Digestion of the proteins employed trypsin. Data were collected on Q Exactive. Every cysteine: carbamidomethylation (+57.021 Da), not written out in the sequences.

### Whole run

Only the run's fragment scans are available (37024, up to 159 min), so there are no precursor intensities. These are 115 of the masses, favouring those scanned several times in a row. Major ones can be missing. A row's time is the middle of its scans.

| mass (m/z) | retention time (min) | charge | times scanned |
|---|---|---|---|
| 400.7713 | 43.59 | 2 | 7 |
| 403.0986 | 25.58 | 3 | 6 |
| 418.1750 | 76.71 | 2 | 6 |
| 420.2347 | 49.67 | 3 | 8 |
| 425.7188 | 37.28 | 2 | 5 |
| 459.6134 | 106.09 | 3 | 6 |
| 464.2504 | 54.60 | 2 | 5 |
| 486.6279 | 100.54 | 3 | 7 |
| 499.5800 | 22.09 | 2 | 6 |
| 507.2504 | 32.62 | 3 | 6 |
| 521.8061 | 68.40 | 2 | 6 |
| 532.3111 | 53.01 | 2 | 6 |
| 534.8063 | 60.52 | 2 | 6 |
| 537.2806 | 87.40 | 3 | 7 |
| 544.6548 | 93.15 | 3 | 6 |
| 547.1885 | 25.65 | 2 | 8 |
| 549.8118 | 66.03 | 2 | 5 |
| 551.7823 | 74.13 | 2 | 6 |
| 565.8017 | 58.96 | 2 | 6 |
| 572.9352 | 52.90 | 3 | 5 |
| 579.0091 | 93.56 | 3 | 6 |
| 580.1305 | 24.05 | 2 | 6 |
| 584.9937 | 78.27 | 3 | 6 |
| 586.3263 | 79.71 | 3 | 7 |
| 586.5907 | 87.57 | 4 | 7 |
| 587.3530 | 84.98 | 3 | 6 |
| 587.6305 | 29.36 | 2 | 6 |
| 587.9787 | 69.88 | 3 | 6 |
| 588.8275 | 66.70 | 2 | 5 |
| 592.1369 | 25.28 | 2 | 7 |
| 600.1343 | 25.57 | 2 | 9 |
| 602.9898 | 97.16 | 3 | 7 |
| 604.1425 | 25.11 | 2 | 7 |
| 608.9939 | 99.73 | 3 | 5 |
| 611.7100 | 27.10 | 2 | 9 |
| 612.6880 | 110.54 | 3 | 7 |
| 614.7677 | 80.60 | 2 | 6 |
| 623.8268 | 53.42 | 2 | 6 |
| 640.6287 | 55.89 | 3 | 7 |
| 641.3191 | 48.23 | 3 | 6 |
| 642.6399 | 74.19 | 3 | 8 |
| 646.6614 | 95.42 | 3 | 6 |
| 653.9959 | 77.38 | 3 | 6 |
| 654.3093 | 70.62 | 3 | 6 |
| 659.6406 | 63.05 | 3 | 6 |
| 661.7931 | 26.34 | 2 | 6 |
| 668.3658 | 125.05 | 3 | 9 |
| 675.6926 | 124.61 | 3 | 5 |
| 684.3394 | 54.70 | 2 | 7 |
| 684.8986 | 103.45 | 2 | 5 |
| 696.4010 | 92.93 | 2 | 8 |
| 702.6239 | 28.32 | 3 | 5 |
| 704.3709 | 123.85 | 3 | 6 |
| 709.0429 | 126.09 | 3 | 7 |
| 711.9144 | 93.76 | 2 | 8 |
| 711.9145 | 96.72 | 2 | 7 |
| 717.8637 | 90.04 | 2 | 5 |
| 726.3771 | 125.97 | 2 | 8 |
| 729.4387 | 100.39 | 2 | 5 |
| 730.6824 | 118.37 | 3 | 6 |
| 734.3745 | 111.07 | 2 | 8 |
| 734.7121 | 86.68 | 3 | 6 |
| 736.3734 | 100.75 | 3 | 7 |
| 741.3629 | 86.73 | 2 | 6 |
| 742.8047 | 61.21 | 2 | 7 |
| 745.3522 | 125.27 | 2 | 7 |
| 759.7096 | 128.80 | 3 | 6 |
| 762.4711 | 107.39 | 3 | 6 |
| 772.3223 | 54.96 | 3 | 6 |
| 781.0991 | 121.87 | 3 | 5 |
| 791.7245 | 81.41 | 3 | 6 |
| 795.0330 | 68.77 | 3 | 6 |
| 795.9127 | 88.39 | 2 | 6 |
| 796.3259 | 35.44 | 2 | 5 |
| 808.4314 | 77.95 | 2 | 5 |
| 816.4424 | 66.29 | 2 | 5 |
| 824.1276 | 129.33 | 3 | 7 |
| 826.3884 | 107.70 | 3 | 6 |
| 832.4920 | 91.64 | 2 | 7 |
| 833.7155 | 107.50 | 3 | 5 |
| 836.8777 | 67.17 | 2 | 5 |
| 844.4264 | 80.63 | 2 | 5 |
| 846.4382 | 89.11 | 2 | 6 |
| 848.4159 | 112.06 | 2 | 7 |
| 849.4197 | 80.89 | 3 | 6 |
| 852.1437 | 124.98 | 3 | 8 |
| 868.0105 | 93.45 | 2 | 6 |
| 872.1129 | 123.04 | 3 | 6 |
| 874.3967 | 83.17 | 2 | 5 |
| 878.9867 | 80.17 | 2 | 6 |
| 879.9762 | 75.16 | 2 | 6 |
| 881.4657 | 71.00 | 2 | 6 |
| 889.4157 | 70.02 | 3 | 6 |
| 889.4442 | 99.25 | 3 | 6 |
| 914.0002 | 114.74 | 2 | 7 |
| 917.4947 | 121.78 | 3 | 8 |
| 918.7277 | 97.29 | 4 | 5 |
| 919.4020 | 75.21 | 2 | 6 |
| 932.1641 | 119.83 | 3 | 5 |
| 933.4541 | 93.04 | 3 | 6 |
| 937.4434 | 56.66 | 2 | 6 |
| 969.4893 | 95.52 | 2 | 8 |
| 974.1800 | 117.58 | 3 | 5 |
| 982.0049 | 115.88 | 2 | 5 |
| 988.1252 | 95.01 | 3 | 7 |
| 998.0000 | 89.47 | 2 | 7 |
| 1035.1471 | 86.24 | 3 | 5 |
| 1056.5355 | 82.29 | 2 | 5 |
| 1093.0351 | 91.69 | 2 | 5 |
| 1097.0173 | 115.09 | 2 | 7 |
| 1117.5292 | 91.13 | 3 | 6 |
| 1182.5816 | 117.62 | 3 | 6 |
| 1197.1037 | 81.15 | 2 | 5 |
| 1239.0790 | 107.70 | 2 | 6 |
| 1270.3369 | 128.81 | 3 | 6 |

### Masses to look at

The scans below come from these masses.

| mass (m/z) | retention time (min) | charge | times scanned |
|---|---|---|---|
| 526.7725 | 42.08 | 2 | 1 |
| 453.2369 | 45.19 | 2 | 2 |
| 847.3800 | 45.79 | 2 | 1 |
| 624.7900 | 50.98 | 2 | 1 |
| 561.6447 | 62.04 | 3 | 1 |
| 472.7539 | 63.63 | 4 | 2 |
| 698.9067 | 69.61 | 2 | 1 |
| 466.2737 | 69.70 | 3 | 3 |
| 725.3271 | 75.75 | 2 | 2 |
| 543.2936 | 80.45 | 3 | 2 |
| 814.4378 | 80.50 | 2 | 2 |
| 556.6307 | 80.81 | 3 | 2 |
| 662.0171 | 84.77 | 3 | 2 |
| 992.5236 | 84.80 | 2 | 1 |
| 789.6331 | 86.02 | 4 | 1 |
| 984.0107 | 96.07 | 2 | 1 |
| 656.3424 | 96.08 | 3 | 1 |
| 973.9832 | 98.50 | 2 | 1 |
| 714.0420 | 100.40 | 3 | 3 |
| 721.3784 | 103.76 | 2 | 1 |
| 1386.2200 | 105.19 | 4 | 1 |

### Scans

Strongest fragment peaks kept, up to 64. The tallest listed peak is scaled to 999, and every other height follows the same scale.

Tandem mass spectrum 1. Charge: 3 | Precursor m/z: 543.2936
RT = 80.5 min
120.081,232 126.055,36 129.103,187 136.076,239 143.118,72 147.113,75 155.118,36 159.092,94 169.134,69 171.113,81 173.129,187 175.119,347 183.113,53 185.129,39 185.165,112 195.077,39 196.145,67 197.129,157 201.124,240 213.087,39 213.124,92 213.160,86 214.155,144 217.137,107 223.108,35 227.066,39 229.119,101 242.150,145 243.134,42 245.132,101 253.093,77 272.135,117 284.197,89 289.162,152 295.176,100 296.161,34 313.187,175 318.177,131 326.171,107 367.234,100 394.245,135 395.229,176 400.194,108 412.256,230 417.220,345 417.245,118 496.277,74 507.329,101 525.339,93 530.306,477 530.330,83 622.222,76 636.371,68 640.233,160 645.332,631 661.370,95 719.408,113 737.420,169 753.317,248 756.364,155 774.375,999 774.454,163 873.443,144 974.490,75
What each peak is: y1 175.119, y2 289.162, y3 417.220, y4 530.306, y5 645.332, y6 774.375, y7 873.443, y8 974.490, b2 242.150, b3 313.187, b4 412.256, b5 525.339, y2-NH3 272.135, y3-NH3 400.194, y6-H2O 756.364, b3-H2O 295.176, b3-NH3 296.161, b4-H2O 394.245, b4-NH3 395.229, b5-H2O 507.329, b6-H2O 636.371, b7-H2O 737.420, a2 214.155, int AV-CO 143.118, int AV 171.113, int TV-CO 173.129, int TV-H2O 183.113, int IA 185.129, int VL-CO 185.165, int TV 201.124, int VL 213.160, int VE 229.119, int LE 243.134, int IAV 284.197
What it could be:
#1 QIAVLETVEDIQNR	0.99
Apparently also in the isolation window: DHADSNIVIMLVGNK/3 at m/z 542.62, with y1 147.113, b2 253.093, y3 318.177, y4 417.245, y5 530.330, b6 640.233, y6 661.370, b7 753.317, y7 774.454

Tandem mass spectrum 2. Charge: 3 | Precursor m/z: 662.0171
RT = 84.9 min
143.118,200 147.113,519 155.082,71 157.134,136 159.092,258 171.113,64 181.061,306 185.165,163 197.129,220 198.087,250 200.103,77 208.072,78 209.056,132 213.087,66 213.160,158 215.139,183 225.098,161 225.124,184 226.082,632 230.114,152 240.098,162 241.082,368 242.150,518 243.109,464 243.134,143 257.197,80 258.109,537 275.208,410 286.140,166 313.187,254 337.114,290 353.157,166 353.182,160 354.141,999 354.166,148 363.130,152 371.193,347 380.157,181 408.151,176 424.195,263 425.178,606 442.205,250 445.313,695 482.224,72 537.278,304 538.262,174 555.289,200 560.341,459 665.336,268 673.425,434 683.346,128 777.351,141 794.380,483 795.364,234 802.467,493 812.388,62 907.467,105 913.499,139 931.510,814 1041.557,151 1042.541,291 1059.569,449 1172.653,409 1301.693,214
What each peak is: y1 147.113, y2 275.208, y4 445.313, y5 560.341, y6 673.425, y7 802.467, y8 931.510, y9 1059.569, y10 1172.653, y11 1301.693, b2 243.109, b4 442.205, b5 555.289, b6 683.346, b7 812.388, y2-H2O 257.197, y8-H2O 913.499, y9-H2O 1041.557, y9-NH3 1042.541, b2-H2O 225.098, b2-NH3 226.082, b3-H2O 353.157, b3-NH3 354.141, b4-H2O 424.195, b4-NH3 425.178, b5-H2O 537.278, b5-NH3 538.262, b6-H2O 665.336, b7-H2O 794.380, b7-NH3 795.364, b8-H2O 907.467, int GL-CO 143.118, int GL 171.113, int QA 200.103, int EL-CO 215.139, int EL-H2O 225.124, int QE-CO 230.114, int QE-H2O 240.098, int LQ 242.150, int EL 243.134, int QE 258.109, int IDG 286.140, int QAL 313.187, int LQE-H2O 353.182, int LQE 371.193
What it could be:
#1 QNQALQELQEEIDGLKK	0.99

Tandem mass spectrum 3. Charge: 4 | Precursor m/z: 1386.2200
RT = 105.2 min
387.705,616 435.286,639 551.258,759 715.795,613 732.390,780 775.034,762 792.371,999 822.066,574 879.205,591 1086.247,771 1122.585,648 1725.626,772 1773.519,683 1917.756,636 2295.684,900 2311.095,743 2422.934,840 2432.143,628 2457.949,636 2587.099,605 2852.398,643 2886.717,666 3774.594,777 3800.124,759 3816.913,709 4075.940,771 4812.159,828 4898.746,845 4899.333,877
What each peak is: none made
What it could be: unassigned

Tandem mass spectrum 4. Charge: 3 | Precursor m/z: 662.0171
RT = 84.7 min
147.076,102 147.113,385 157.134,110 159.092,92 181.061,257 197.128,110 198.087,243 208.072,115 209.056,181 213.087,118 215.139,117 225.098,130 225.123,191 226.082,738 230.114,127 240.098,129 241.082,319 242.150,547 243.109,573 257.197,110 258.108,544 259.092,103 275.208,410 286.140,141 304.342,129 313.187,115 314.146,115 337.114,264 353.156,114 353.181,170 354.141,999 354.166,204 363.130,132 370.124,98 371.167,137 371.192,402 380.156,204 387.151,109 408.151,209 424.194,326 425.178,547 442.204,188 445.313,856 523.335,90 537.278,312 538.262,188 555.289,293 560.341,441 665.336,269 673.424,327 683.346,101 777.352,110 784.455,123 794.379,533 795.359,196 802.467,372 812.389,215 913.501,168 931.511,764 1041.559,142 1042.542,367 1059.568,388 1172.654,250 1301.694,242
Same precursor as scan 2 and at about the same time. Shared peaks include that scan's y4, y5, y6, y7, y8, y9, y10 and y11.
What each peak is: y1 147.113, y2 275.208, y4 445.313, y5 560.341, y6 673.424, y7 802.467, y8 931.511, y9 1059.568, y10 1172.654, y11 1301.694, b2 243.109, b3 371.167, b4 442.204, b5 555.289, b6 683.346, b7 812.389, y2-H2O 257.197, y7-H2O 784.455, y8-H2O 913.501, y9-H2O 1041.559, y9-NH3 1042.542, b2-H2O 225.098, b2-NH3 226.082, b3-H2O 353.156, b3-NH3 354.141, b4-H2O 424.194, b4-NH3 425.178, b5-H2O 537.278, b5-NH3 538.262, b6-H2O 665.336, b7-H2O 794.379, b7-NH3 795.359, int QE-CO 230.114, int QE-H2O 240.098, int EE-H2O 241.082, int LQ 242.150, int QE 258.108, int EE 259.092, int IDG 286.140, int QAL 313.187, int NQA 314.146, int LQE-H2O 353.181, int LQE 371.192, int QEE 387.151
What it could be:
#1 QNQALQELQEEIDGLKK	0.99

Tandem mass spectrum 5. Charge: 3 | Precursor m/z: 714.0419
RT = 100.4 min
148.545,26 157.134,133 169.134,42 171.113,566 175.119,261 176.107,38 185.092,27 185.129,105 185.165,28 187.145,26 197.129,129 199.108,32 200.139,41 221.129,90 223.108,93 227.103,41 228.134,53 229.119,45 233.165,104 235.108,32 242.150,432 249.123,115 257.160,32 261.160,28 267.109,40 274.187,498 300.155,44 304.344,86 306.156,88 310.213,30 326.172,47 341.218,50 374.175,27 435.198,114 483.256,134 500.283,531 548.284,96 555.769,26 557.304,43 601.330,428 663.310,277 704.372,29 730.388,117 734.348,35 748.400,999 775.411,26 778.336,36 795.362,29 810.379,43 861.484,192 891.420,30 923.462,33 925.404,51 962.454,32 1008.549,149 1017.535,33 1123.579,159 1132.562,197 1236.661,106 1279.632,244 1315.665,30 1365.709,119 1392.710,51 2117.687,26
What each peak is: y1 175.119, y2 274.187, y4 500.283, y5 601.330, y6 748.400, y7 861.484, y8 1008.549, y9 1123.579, y10 1236.661, y11 1365.709, b2 171.113, b3 242.150, b8 775.411, b10 1017.535, b11 1132.562, b12 1279.632, b13 1392.710, y2-NH3 257.160, y4-NH3 483.256, y6-H2O 730.388, int LA-CO 157.134, int LA 185.129, int TP 199.108, int FT-CO 221.129, int PE 227.103, int LD 229.119, int FI-CO 233.165, int FT 249.123, int FI 261.160, int HE 267.109, int ALD 300.155, int PAH 306.156, int LDP 326.172, int PAHE 435.198, int PAHEI 548.284, int PAHEID 663.310
What it could be:
#1 GLALDPAHEIDFIFTPEVR	0.99

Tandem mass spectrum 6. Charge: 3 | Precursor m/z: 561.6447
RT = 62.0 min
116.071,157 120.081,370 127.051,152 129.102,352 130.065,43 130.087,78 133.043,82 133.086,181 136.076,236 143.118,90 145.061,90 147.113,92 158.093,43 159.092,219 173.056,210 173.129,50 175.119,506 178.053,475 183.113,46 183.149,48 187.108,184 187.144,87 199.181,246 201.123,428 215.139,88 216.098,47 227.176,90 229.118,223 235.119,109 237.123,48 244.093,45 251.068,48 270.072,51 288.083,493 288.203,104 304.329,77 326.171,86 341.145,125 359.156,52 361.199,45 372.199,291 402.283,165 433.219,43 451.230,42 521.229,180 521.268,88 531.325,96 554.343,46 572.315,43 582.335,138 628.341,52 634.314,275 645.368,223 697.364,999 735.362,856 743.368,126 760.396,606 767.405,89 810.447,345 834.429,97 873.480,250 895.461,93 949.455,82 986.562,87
What each peak is: y1 175.119, y3 402.283, y4 531.325, y5 645.368, y6 760.396, y7 873.480, y8 986.562, b3 372.199, b5 582.335, b6 697.364, b7 810.447, y1-NH3 158.093, y5-NH3 628.341, y6-NH3 743.368, a5 554.343, int PID 326.171
What it could be:
#1 RQSPIDLIDNEVKR	0.99

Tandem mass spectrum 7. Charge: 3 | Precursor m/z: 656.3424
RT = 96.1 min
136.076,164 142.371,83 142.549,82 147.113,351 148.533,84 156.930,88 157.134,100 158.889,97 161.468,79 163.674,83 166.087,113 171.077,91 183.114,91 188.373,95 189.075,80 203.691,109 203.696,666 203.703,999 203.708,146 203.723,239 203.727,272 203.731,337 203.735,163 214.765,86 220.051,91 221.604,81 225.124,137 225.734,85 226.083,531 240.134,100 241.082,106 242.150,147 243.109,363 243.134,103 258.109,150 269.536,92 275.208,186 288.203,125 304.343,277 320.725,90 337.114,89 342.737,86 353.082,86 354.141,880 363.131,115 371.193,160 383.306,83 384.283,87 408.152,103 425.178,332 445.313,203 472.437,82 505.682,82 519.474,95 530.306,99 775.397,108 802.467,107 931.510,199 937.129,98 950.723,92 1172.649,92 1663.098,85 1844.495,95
Compared with scan 2, the neutral mass is about 17.02 Da lighter. Shared peaks include that scan's y1, y2, y4, y7, y8 and y10. Shifted by that mass: that scan's b2 to 226.083, b4 to 425.178.
What each peak is: y1 147.113, y2 275.208, y4 445.313, y7 802.467, y8 931.510, y10 1172.649, b2 226.083, b3 354.141, b4 425.178, b3-NH3 337.114, b4-NH3 408.152, int LQE 371.193
What it could be:
#1 [-17.0265]-QNQALQELQEEIDGLKK	0.99

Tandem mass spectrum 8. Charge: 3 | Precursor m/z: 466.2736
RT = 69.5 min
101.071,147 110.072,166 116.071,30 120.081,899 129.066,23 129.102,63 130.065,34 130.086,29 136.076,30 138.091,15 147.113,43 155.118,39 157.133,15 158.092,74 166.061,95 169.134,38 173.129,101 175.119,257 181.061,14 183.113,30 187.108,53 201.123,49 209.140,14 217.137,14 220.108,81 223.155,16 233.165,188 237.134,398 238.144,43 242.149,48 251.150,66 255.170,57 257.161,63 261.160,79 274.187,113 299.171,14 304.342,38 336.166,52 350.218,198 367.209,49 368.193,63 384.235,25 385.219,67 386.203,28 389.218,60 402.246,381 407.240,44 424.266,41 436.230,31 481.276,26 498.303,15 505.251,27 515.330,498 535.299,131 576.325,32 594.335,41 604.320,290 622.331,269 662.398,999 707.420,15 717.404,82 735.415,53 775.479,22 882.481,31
What each peak is: y1 175.119, y2 274.187, y3 402.246, y4 515.330, y5 662.398, y6 775.479, b2 237.134, b3 350.218, b4 407.240, b5 535.299, b6 622.331, b7 735.415, b8 882.481, y1-NH3 158.092, y2-NH3 257.161, y3-H2O 384.235, y3-NH3 385.219, y4-NH3 498.303, b6-H2O 604.320, b7-H2O 717.404, a2 209.140, a6 594.335, a7 707.420, int SI-CO 173.129, int SI-H2O 183.113, int SI 201.123, int HL-CO 223.155, int IF-CO 233.165, int LQ 242.149, int HL 251.150, int IF 261.160, int LGQ 299.171, int LGQS 386.203, int FLQ 389.218, int HLGQ 436.230, Imm-Q 101.071, Imm-H 110.072, Imm-F 120.081
What it could be:
#1 VHLGQSIFLQVR	0.99

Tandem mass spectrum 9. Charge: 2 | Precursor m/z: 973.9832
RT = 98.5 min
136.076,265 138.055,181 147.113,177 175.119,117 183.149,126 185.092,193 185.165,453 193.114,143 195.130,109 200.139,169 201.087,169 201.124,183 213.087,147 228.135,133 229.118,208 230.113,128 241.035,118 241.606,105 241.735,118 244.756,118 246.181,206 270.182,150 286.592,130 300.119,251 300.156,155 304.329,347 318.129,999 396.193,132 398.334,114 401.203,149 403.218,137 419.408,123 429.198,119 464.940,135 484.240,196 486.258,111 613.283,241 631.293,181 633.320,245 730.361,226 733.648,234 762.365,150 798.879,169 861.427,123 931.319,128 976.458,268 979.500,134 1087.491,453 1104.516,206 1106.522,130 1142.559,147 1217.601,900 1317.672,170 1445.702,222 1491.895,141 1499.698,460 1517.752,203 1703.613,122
What each peak is: y1 147.113, y2 246.181, y6 633.320, y7 762.365, y8 861.427, y9 976.458, y10 1104.516, y11 1217.601, y13 1445.702, b3 318.129, b6 631.293, b7 730.361, y10-NH3 1087.491, b2-H2O 185.092, b3-H2O 300.119, b5-H2O 484.240, b6-H2O 613.283, int AE 201.087, int DL-CO 201.124, int DL 229.118, int DLA 300.156, int TDLA 401.203, int DLAE 429.198
What it could be:
#1 TTDLAEVIQDVESNADVK	0.99

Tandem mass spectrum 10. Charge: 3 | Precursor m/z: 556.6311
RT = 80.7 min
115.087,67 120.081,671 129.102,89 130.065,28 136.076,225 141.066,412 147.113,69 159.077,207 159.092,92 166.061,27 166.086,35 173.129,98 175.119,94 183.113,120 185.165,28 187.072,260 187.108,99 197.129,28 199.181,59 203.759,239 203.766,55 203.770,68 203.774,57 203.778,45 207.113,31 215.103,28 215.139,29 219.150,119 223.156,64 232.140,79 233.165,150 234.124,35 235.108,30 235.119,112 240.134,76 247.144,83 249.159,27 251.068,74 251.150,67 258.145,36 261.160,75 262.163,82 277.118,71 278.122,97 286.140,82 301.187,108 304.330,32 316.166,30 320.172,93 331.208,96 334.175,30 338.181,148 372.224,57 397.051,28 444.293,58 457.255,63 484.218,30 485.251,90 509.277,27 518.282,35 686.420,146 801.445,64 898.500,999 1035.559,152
What each peak is: y1 175.119, y2 232.140, y3 331.208, y4 444.293, y6 686.420, y7 801.445, y8 898.500, y9 1035.559, y9++ 518.282, b2 187.072, b3 286.140, y9-H2O++ 509.277, a2 159.077, a3 258.145, int DV-CO 187.108, int FS-CO 207.113, int DV 215.103, int VF-CO 219.150, int IH-CO 223.156, int FS 235.108, int HP 235.119, int VF 247.144, int IH 251.150, int VFS-H2O 316.166, int SIH-H2O 320.172, int VFS 334.175, int SIH 338.181, int FSIH 485.251, Imm-F 120.081
What it could be:
#1 ADVFSIHPDELIVGR	0.99

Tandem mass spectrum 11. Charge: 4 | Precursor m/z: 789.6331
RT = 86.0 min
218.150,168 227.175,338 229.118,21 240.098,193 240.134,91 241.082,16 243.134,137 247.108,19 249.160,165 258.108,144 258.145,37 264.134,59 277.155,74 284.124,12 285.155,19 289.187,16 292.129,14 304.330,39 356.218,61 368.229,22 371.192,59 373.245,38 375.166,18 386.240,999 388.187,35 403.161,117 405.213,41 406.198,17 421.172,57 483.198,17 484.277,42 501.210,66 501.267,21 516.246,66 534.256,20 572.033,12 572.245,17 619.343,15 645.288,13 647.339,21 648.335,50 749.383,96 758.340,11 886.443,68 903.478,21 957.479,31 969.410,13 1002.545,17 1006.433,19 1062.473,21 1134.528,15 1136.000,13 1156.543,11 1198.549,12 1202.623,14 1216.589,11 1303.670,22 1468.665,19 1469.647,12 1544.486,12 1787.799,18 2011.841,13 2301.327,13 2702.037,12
What each peak is: y2 218.150, y3 289.187, y4 386.240, y5 501.267, y6 648.335, y7 749.383, y8 886.443, y9 957.479, y21++ 1198.549, b2 227.175, b3 356.218, b4 484.277, b5 647.339, y4-H2O 368.229, a5 619.343, int DI 229.118, int EQ-H2O 240.098, int PAA 240.134, int LE 243.134, int YL-CO 249.160, int EQ 258.108, int QY-CO 264.134, int YL 277.155, int DPA 284.124, int QY 292.129, int LEQ 371.192, int YLE-H2O 388.187, int EQY-H2O 403.161, int QYL 405.213, int YLE 406.198, int EQY 421.172, int HTFD 501.210, int LEQY 534.256
What it could be:
#1 LLEQYLEANNDIRNDYSFAHTFDPAAK	0.99

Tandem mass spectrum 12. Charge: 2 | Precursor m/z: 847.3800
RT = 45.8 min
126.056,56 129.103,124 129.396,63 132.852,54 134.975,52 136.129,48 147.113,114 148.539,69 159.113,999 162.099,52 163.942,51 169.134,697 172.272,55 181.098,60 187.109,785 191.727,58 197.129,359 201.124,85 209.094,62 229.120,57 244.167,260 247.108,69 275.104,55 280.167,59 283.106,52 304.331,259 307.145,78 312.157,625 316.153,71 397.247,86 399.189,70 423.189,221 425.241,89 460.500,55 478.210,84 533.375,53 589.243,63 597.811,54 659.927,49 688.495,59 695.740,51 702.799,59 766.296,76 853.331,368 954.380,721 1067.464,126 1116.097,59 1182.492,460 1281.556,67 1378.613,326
What each peak is: y1 147.113, y2 307.145, y4 478.210, y6 766.296, y7 853.331, y8 954.380, y9 1067.464, y10 1182.492, y11 1281.556, y12 1378.613, b2 187.109, b3 316.153, y1-H2O 129.103, y5-NH3 589.243, a2 159.113, int PV-CO 169.134, int PV 197.129, int VE-CO 201.124, int VE 229.120, int PVD 312.157, int VEPV 425.241
What it could be:
#1 SVEPVDITSCQGNCK	0.99

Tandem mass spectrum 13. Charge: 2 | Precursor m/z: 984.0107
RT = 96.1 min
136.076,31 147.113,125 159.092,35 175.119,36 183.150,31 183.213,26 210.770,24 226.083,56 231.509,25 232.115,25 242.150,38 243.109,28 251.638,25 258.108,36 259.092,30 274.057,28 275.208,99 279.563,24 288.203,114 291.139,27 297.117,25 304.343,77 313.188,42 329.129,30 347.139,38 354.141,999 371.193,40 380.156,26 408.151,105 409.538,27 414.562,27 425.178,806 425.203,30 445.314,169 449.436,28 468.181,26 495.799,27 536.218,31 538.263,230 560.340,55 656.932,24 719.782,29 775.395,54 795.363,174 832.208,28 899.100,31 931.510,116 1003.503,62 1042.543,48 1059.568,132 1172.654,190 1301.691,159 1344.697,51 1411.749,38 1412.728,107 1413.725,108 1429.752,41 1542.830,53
The same neutral mass as scan 7, in a different charge state and at about the same time. Recurring here: scan 7's b2, b3, b4, y1, y2, y4, y8 and y10.
What each peak is: y1 147.113, y2 275.208, y4 445.314, y5 560.340, y8 931.510, y9 1059.568, y10 1172.654, y11 1301.691, y12 1429.752, y13 1542.830, b2 226.083, b3 354.141, b4 425.178, b5 538.263, b7 795.363, y9-NH3 1042.543, y12-H2O 1411.749, y12-NH3 1412.728, b4-NH3 408.151, int LQ 242.150, int NQ 243.109, int QE 258.108, int EE 259.092, int QAL 313.188, int LQE 371.193, y12-NH3 M+1 1413.725
What it could be:
#1 [-17.0265]-QNQALQELQEEIDGLKK	0.99

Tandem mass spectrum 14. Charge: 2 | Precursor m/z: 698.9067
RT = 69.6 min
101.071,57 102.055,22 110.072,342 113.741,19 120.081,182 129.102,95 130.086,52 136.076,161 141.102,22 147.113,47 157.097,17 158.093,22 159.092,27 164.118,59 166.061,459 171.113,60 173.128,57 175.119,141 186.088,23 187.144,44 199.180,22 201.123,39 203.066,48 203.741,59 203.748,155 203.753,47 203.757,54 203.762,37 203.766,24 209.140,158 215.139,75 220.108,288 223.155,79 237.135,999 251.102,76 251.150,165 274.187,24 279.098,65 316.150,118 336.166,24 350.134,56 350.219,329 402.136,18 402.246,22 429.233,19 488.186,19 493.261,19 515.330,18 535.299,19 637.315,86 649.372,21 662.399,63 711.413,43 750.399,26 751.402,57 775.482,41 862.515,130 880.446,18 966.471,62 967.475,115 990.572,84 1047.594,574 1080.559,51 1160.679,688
Same neutral mass as scan 8, at another charge and at about the same time. The peaks in common include that scan's b3, b5, y1, y2, y3, y4, y5 and y6.
What each peak is: y1 175.119, y2 274.187, y3 402.246, y4 515.330, y5 662.399, y6 775.482, y7 862.515, y8 990.572, y9 1047.594, y10 1160.679, y11++ 649.372, b2 237.135, b3 350.219, b5 535.299, y1-NH3 158.093, a2 209.140, int LG 171.113, int SI-CO 173.128, int GQ 186.088, int SI 201.123, int HL-CO 223.155, int HL 251.150, Imm-Q 101.071, Imm-H 110.072, Imm-F 120.081
What it could be:
#1 VHLGQSIFLQVR	0.99

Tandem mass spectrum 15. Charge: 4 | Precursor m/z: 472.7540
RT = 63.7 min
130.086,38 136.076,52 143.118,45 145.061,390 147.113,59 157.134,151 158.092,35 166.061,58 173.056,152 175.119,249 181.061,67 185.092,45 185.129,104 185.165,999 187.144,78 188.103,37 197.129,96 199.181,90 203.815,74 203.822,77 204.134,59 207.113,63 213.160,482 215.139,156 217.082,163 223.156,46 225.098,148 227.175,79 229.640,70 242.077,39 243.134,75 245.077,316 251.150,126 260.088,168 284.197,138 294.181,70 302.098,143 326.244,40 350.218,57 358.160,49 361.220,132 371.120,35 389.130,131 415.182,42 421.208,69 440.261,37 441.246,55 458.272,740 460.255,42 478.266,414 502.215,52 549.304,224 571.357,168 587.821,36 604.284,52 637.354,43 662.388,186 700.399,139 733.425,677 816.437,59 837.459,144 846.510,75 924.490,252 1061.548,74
What each peak is: y1 175.119, y3 361.220, y4 458.272, y4++ 229.640, y5 571.357, y6 700.399, y7 837.459, y8 924.490, y9 1061.548, y10++ 587.821, y11++ 637.354, b2 145.061, b3 260.088, b4 389.130, b5 502.215, y1-NH3 158.092, y4-H2O 440.261, y4-NH3 441.246, b3-H2O 242.077, b4-H2O 371.120, int GDE 302.098, int ILV 326.244, int VLH 350.218, int DEI 358.160, int GDEI 415.182
What it could be:
#1 SGDEILVLHSHELPSVR	0.99

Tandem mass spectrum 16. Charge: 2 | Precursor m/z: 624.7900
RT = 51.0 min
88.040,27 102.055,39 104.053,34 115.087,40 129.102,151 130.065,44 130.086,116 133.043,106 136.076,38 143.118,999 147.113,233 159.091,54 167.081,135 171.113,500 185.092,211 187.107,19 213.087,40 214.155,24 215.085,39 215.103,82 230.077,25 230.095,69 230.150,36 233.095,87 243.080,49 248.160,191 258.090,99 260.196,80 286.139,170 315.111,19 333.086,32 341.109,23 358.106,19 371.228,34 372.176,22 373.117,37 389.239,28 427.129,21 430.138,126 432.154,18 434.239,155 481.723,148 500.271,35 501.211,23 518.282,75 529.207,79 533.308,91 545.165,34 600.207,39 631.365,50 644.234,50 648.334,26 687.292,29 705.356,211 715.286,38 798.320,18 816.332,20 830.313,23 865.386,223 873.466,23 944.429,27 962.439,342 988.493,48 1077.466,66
What each peak is: none made
What it could be: unidentified
Part of the spectrum fits: AVDPCGDVWTK/2 at m/z 624.29, with y1 147.113, b2 171.113, y2 248.160, b3 286.139, y3 434.239, y4 533.308, y5 648.334, y6 705.356, y7 865.386, y8 962.439, y9 1077.466

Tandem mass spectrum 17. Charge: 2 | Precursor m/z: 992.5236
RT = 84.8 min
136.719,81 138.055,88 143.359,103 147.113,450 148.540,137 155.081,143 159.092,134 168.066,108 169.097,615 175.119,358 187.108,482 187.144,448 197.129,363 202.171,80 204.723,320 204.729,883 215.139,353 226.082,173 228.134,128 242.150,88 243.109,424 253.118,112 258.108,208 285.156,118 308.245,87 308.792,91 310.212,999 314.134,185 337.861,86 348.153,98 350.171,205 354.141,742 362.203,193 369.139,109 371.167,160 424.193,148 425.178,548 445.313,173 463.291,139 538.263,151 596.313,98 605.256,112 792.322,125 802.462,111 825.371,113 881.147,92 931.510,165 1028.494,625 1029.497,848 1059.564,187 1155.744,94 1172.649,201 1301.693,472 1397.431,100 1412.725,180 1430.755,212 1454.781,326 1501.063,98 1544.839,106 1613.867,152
The same neutral mass as scan 2, at another charge and at about the same time. The peaks in common include scan 2's b2, y1, y4, y7, y8, y9, y10 and y11.
What each peak is: y1 147.113, y4 445.313, y7 802.462, y8 931.510, y9 1059.564, y10 1172.649, y11 1301.693, y14 1613.867, b2 243.109, b3 371.167, y12-NH3 1412.725, b2-NH3 226.082, b3-NH3 354.141, b4-H2O 424.193, b4-NH3 425.178, b5-NH3 538.263
What it could be:
#1 QNQALQELQEEIDGLKK	0.99

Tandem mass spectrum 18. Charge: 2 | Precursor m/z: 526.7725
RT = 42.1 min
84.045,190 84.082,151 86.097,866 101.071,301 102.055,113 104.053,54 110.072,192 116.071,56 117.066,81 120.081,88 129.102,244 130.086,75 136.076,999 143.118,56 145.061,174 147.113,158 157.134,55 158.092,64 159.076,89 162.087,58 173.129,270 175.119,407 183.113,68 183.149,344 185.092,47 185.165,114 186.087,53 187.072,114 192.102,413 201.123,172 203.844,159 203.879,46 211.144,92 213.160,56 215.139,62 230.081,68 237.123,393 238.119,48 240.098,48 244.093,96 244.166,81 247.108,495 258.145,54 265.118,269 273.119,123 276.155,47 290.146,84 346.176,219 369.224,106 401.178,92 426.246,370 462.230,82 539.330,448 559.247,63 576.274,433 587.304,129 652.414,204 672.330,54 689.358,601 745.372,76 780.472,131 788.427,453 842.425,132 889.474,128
What each peak is: y1 175.119, y2 290.146, y4 462.230, y5 576.274, y6 689.358, y7 788.427, y8 889.474, b2 265.118, y1-NH3 158.092, y2-NH3 273.119, y5-NH3 559.247, y6-NH3 672.330, b2-H2O 247.108, b3-H2O 346.176, a2 237.123, int AD-CO 159.076, int TV-CO 173.129, int TV-H2O 183.113, int VL-CO 185.165, int AD 187.072, int TV 201.123, int VL 213.160, Imm-L/I 86.097, Imm-Y 136.076
What it could be:
#1 YTVLNTADR	0.99

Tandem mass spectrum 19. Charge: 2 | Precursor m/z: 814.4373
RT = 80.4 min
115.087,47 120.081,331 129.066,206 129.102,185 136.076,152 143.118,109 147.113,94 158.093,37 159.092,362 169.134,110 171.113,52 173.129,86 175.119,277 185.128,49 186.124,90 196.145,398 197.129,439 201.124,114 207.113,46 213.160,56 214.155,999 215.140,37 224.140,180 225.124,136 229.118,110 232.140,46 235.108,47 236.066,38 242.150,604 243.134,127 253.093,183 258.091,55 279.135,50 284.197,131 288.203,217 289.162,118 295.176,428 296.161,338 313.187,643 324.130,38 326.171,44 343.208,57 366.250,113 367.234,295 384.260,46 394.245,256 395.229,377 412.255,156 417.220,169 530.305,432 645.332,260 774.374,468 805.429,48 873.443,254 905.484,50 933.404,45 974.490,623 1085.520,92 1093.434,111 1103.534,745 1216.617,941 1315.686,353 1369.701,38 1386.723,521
The same neutral mass as scan 1, in a different charge state and at about the same time. Recurring here: that scan's y1, y2, y3, y4, y5, y6, y7 and y8.
What each peak is: y1 175.119, y2 289.162, y3 417.220, y4 530.305, y5 645.332, y6 774.374, y7 873.443, y8 974.490, y9 1103.534, y10 1216.617, y11 1315.686, y12 1386.723, b2 242.150, b3 313.187, b4 412.255, y1-NH3 158.093, y9-H2O 1085.520, y12-NH3 1369.701, b2-H2O 224.140, b2-NH3 225.124, b3-H2O 295.176, b3-NH3 296.161, b4-H2O 394.245, b4-NH3 395.229, a2 214.155, a4 384.260, precursor-H2O++ 805.429, int AV-CO 143.118, int AV 171.113, int TV-CO 173.129, int IA 185.128, int TV 201.124, int VL 213.160, int LE-CO 215.140, int VE 229.118, int LE 243.134, int IAV 284.197
What it could be:
#1 QIAVLETVEDIQNR	0.99

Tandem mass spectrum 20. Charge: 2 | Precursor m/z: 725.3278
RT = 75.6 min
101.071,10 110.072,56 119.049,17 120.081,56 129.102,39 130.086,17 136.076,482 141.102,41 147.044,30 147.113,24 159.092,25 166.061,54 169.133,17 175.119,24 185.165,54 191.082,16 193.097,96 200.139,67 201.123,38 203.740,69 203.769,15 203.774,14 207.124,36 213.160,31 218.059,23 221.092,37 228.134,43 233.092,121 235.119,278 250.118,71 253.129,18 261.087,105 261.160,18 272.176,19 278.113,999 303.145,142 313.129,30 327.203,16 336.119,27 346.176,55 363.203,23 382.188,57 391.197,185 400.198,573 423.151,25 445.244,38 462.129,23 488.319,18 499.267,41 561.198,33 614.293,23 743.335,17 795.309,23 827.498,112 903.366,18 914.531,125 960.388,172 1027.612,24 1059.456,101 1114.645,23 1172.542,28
What each peak is: y2 303.145, y3 400.198, y4 499.267, y5 614.293, y6 743.335, y7 903.366, y8 960.388, y9 1059.456, y10 1172.542, b2 278.113, b3 391.197, y3-H2O 382.188, b2-NH3 261.087, a2 250.118, a3 363.203, int IV-CO 185.165, int NI-CO 200.139, int PH-CO 207.124, int IV 213.160, int GC 218.059, int NI 228.134, int PH 235.119, int NIV 327.203, int GCED 462.129, Imm-H 110.072, Imm-F 120.081, Imm-Y 136.076
What it could be:
#1 YNIVGCEDVPHF	0.99

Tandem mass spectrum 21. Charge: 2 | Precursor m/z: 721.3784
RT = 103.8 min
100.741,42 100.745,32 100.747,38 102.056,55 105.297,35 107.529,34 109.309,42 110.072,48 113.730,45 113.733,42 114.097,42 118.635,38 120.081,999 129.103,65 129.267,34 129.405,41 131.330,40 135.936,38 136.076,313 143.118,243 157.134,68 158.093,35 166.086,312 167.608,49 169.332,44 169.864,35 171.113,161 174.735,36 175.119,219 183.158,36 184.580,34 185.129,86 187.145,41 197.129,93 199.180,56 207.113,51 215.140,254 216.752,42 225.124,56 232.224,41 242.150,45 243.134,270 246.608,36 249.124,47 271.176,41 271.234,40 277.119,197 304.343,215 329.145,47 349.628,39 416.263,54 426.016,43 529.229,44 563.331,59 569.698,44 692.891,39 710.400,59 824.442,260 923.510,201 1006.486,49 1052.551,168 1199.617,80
What each peak is: y1 175.119, y4 416.263, y5 563.331, y6 710.400, y7 824.442, y8 923.510, y9 1052.551, y10 1199.617, b2 243.134, y1-NH3 158.093, y2-NH3 271.176, b2-H2O 225.124, a1 102.056, a2 215.140, int AL-CO 157.134, int AL 185.129, int GAL 242.150, int FE-CO 249.124, int FE 277.119, Imm-F 120.081
What it could be:
#1 ELFEVNFFGALR	0.99

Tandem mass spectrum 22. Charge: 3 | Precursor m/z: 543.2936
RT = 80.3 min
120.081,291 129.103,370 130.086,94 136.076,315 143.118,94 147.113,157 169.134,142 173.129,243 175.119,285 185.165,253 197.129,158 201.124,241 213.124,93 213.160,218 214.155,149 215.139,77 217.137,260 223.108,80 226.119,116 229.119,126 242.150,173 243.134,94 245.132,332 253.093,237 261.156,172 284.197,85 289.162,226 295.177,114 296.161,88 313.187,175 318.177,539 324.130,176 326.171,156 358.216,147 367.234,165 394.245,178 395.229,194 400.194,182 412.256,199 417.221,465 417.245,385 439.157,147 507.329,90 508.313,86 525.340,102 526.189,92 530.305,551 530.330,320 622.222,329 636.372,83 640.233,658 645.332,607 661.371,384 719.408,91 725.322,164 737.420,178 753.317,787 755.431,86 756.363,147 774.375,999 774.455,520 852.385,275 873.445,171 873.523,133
Same precursor as scan 1 and at about the same time. Shared peaks include that scan's b5, y1, y2, y3, y4, y5, y6 and y7.
What each peak is: y1 175.119, y2 289.162, y3 417.221, y4 530.305, y5 645.332, y6 774.375, y7 873.445, b2 242.150, b3 313.187, b4 412.256, b5 525.340, b7 755.431, y3-NH3 400.194, y6-H2O 756.363, b3-H2O 295.177, b3-NH3 296.161, b4-H2O 394.245, b4-NH3 395.229, b5-H2O 507.329, b5-NH3 508.313, b6-H2O 636.372, b7-H2O 737.420, a2 214.155, int IAV 284.197
What it could be:
#1 QIAVLETVEDIQNR	0.99
Apparently also in the isolation window: DHADSNIVIMLVGNK/3 at m/z 542.62, with y1 147.113, b2 253.093, y2 261.156, y3 318.177, b3 324.130, y4 417.245, b4 439.157, b5 526.189, y5 530.330, b6 640.233, y6 661.371, b7 753.317, y7 774.455, b8 852.385, y8 873.523

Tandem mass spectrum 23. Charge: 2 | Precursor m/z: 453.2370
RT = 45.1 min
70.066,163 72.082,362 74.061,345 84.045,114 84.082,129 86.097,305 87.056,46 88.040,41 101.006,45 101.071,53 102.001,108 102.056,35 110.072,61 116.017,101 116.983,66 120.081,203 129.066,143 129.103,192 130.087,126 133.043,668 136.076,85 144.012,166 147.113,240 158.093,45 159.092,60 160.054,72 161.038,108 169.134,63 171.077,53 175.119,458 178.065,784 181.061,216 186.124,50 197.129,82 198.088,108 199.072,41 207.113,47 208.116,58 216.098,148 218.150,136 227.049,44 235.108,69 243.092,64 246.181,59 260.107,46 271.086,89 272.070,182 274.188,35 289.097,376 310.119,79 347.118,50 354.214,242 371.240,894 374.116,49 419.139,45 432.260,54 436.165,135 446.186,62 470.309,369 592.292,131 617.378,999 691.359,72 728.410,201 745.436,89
What each peak is: y1 175.119, y2 274.188, y3 371.240, y4 470.309, y5 617.378, y6 745.436, b2 289.097, b3 436.165, y1-NH3 158.093, y3-NH3 354.214, y6-NH3 728.410, b2-H2O 271.086, b2-NH3 272.070, b3-NH3 419.139, a1 133.043, int VP-CO 169.134, int VP 197.129, Imm-P 70.066, Imm-V 72.082, Imm-Q-NH3 84.045, Imm-Q 101.071, Imm-F 120.081
What it could be:
#1 CQFVPVR	0.99

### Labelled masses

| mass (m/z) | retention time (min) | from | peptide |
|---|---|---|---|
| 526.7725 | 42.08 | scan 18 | YTVLNTADR |
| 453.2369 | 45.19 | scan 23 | CQFVPVR |
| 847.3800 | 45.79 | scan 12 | SVEPVDITSCQGNCK |
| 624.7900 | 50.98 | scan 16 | unknown |
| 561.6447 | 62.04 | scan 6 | RQSPIDLIDNEVKR |
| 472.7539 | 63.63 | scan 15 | SGDEILVLHSHELPSVR |
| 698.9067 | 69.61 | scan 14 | VHLGQSIFLQVR |
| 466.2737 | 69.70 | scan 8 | VHLGQSIFLQVR |
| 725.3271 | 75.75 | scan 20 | YNIVGCEDVPHF |
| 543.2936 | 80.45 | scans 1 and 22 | QIAVLETVEDIQNR |
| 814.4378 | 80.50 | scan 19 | QIAVLETVEDIQNR |
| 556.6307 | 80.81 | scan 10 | ADVFSIHPDELIVGR |
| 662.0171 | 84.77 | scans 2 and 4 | QNQALQELQEEIDGLKK |
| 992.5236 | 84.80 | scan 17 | QNQALQELQEEIDGLKK |
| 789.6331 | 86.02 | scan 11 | LLEQYLEANNDIRNDYSFAHTFDPAAK |
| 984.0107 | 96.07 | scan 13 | [-17.0265]-QNQALQELQEEIDGLKK |
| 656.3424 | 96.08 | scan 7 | [-17.0265]-QNQALQELQEEIDGLKK |
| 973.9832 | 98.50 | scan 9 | TTDLAEVIQDVESNADVK |
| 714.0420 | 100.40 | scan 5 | GLALDPAHEIDFIFTPEVR |
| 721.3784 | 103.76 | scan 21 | ELFEVNFFGALR |
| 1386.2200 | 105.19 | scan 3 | unknown |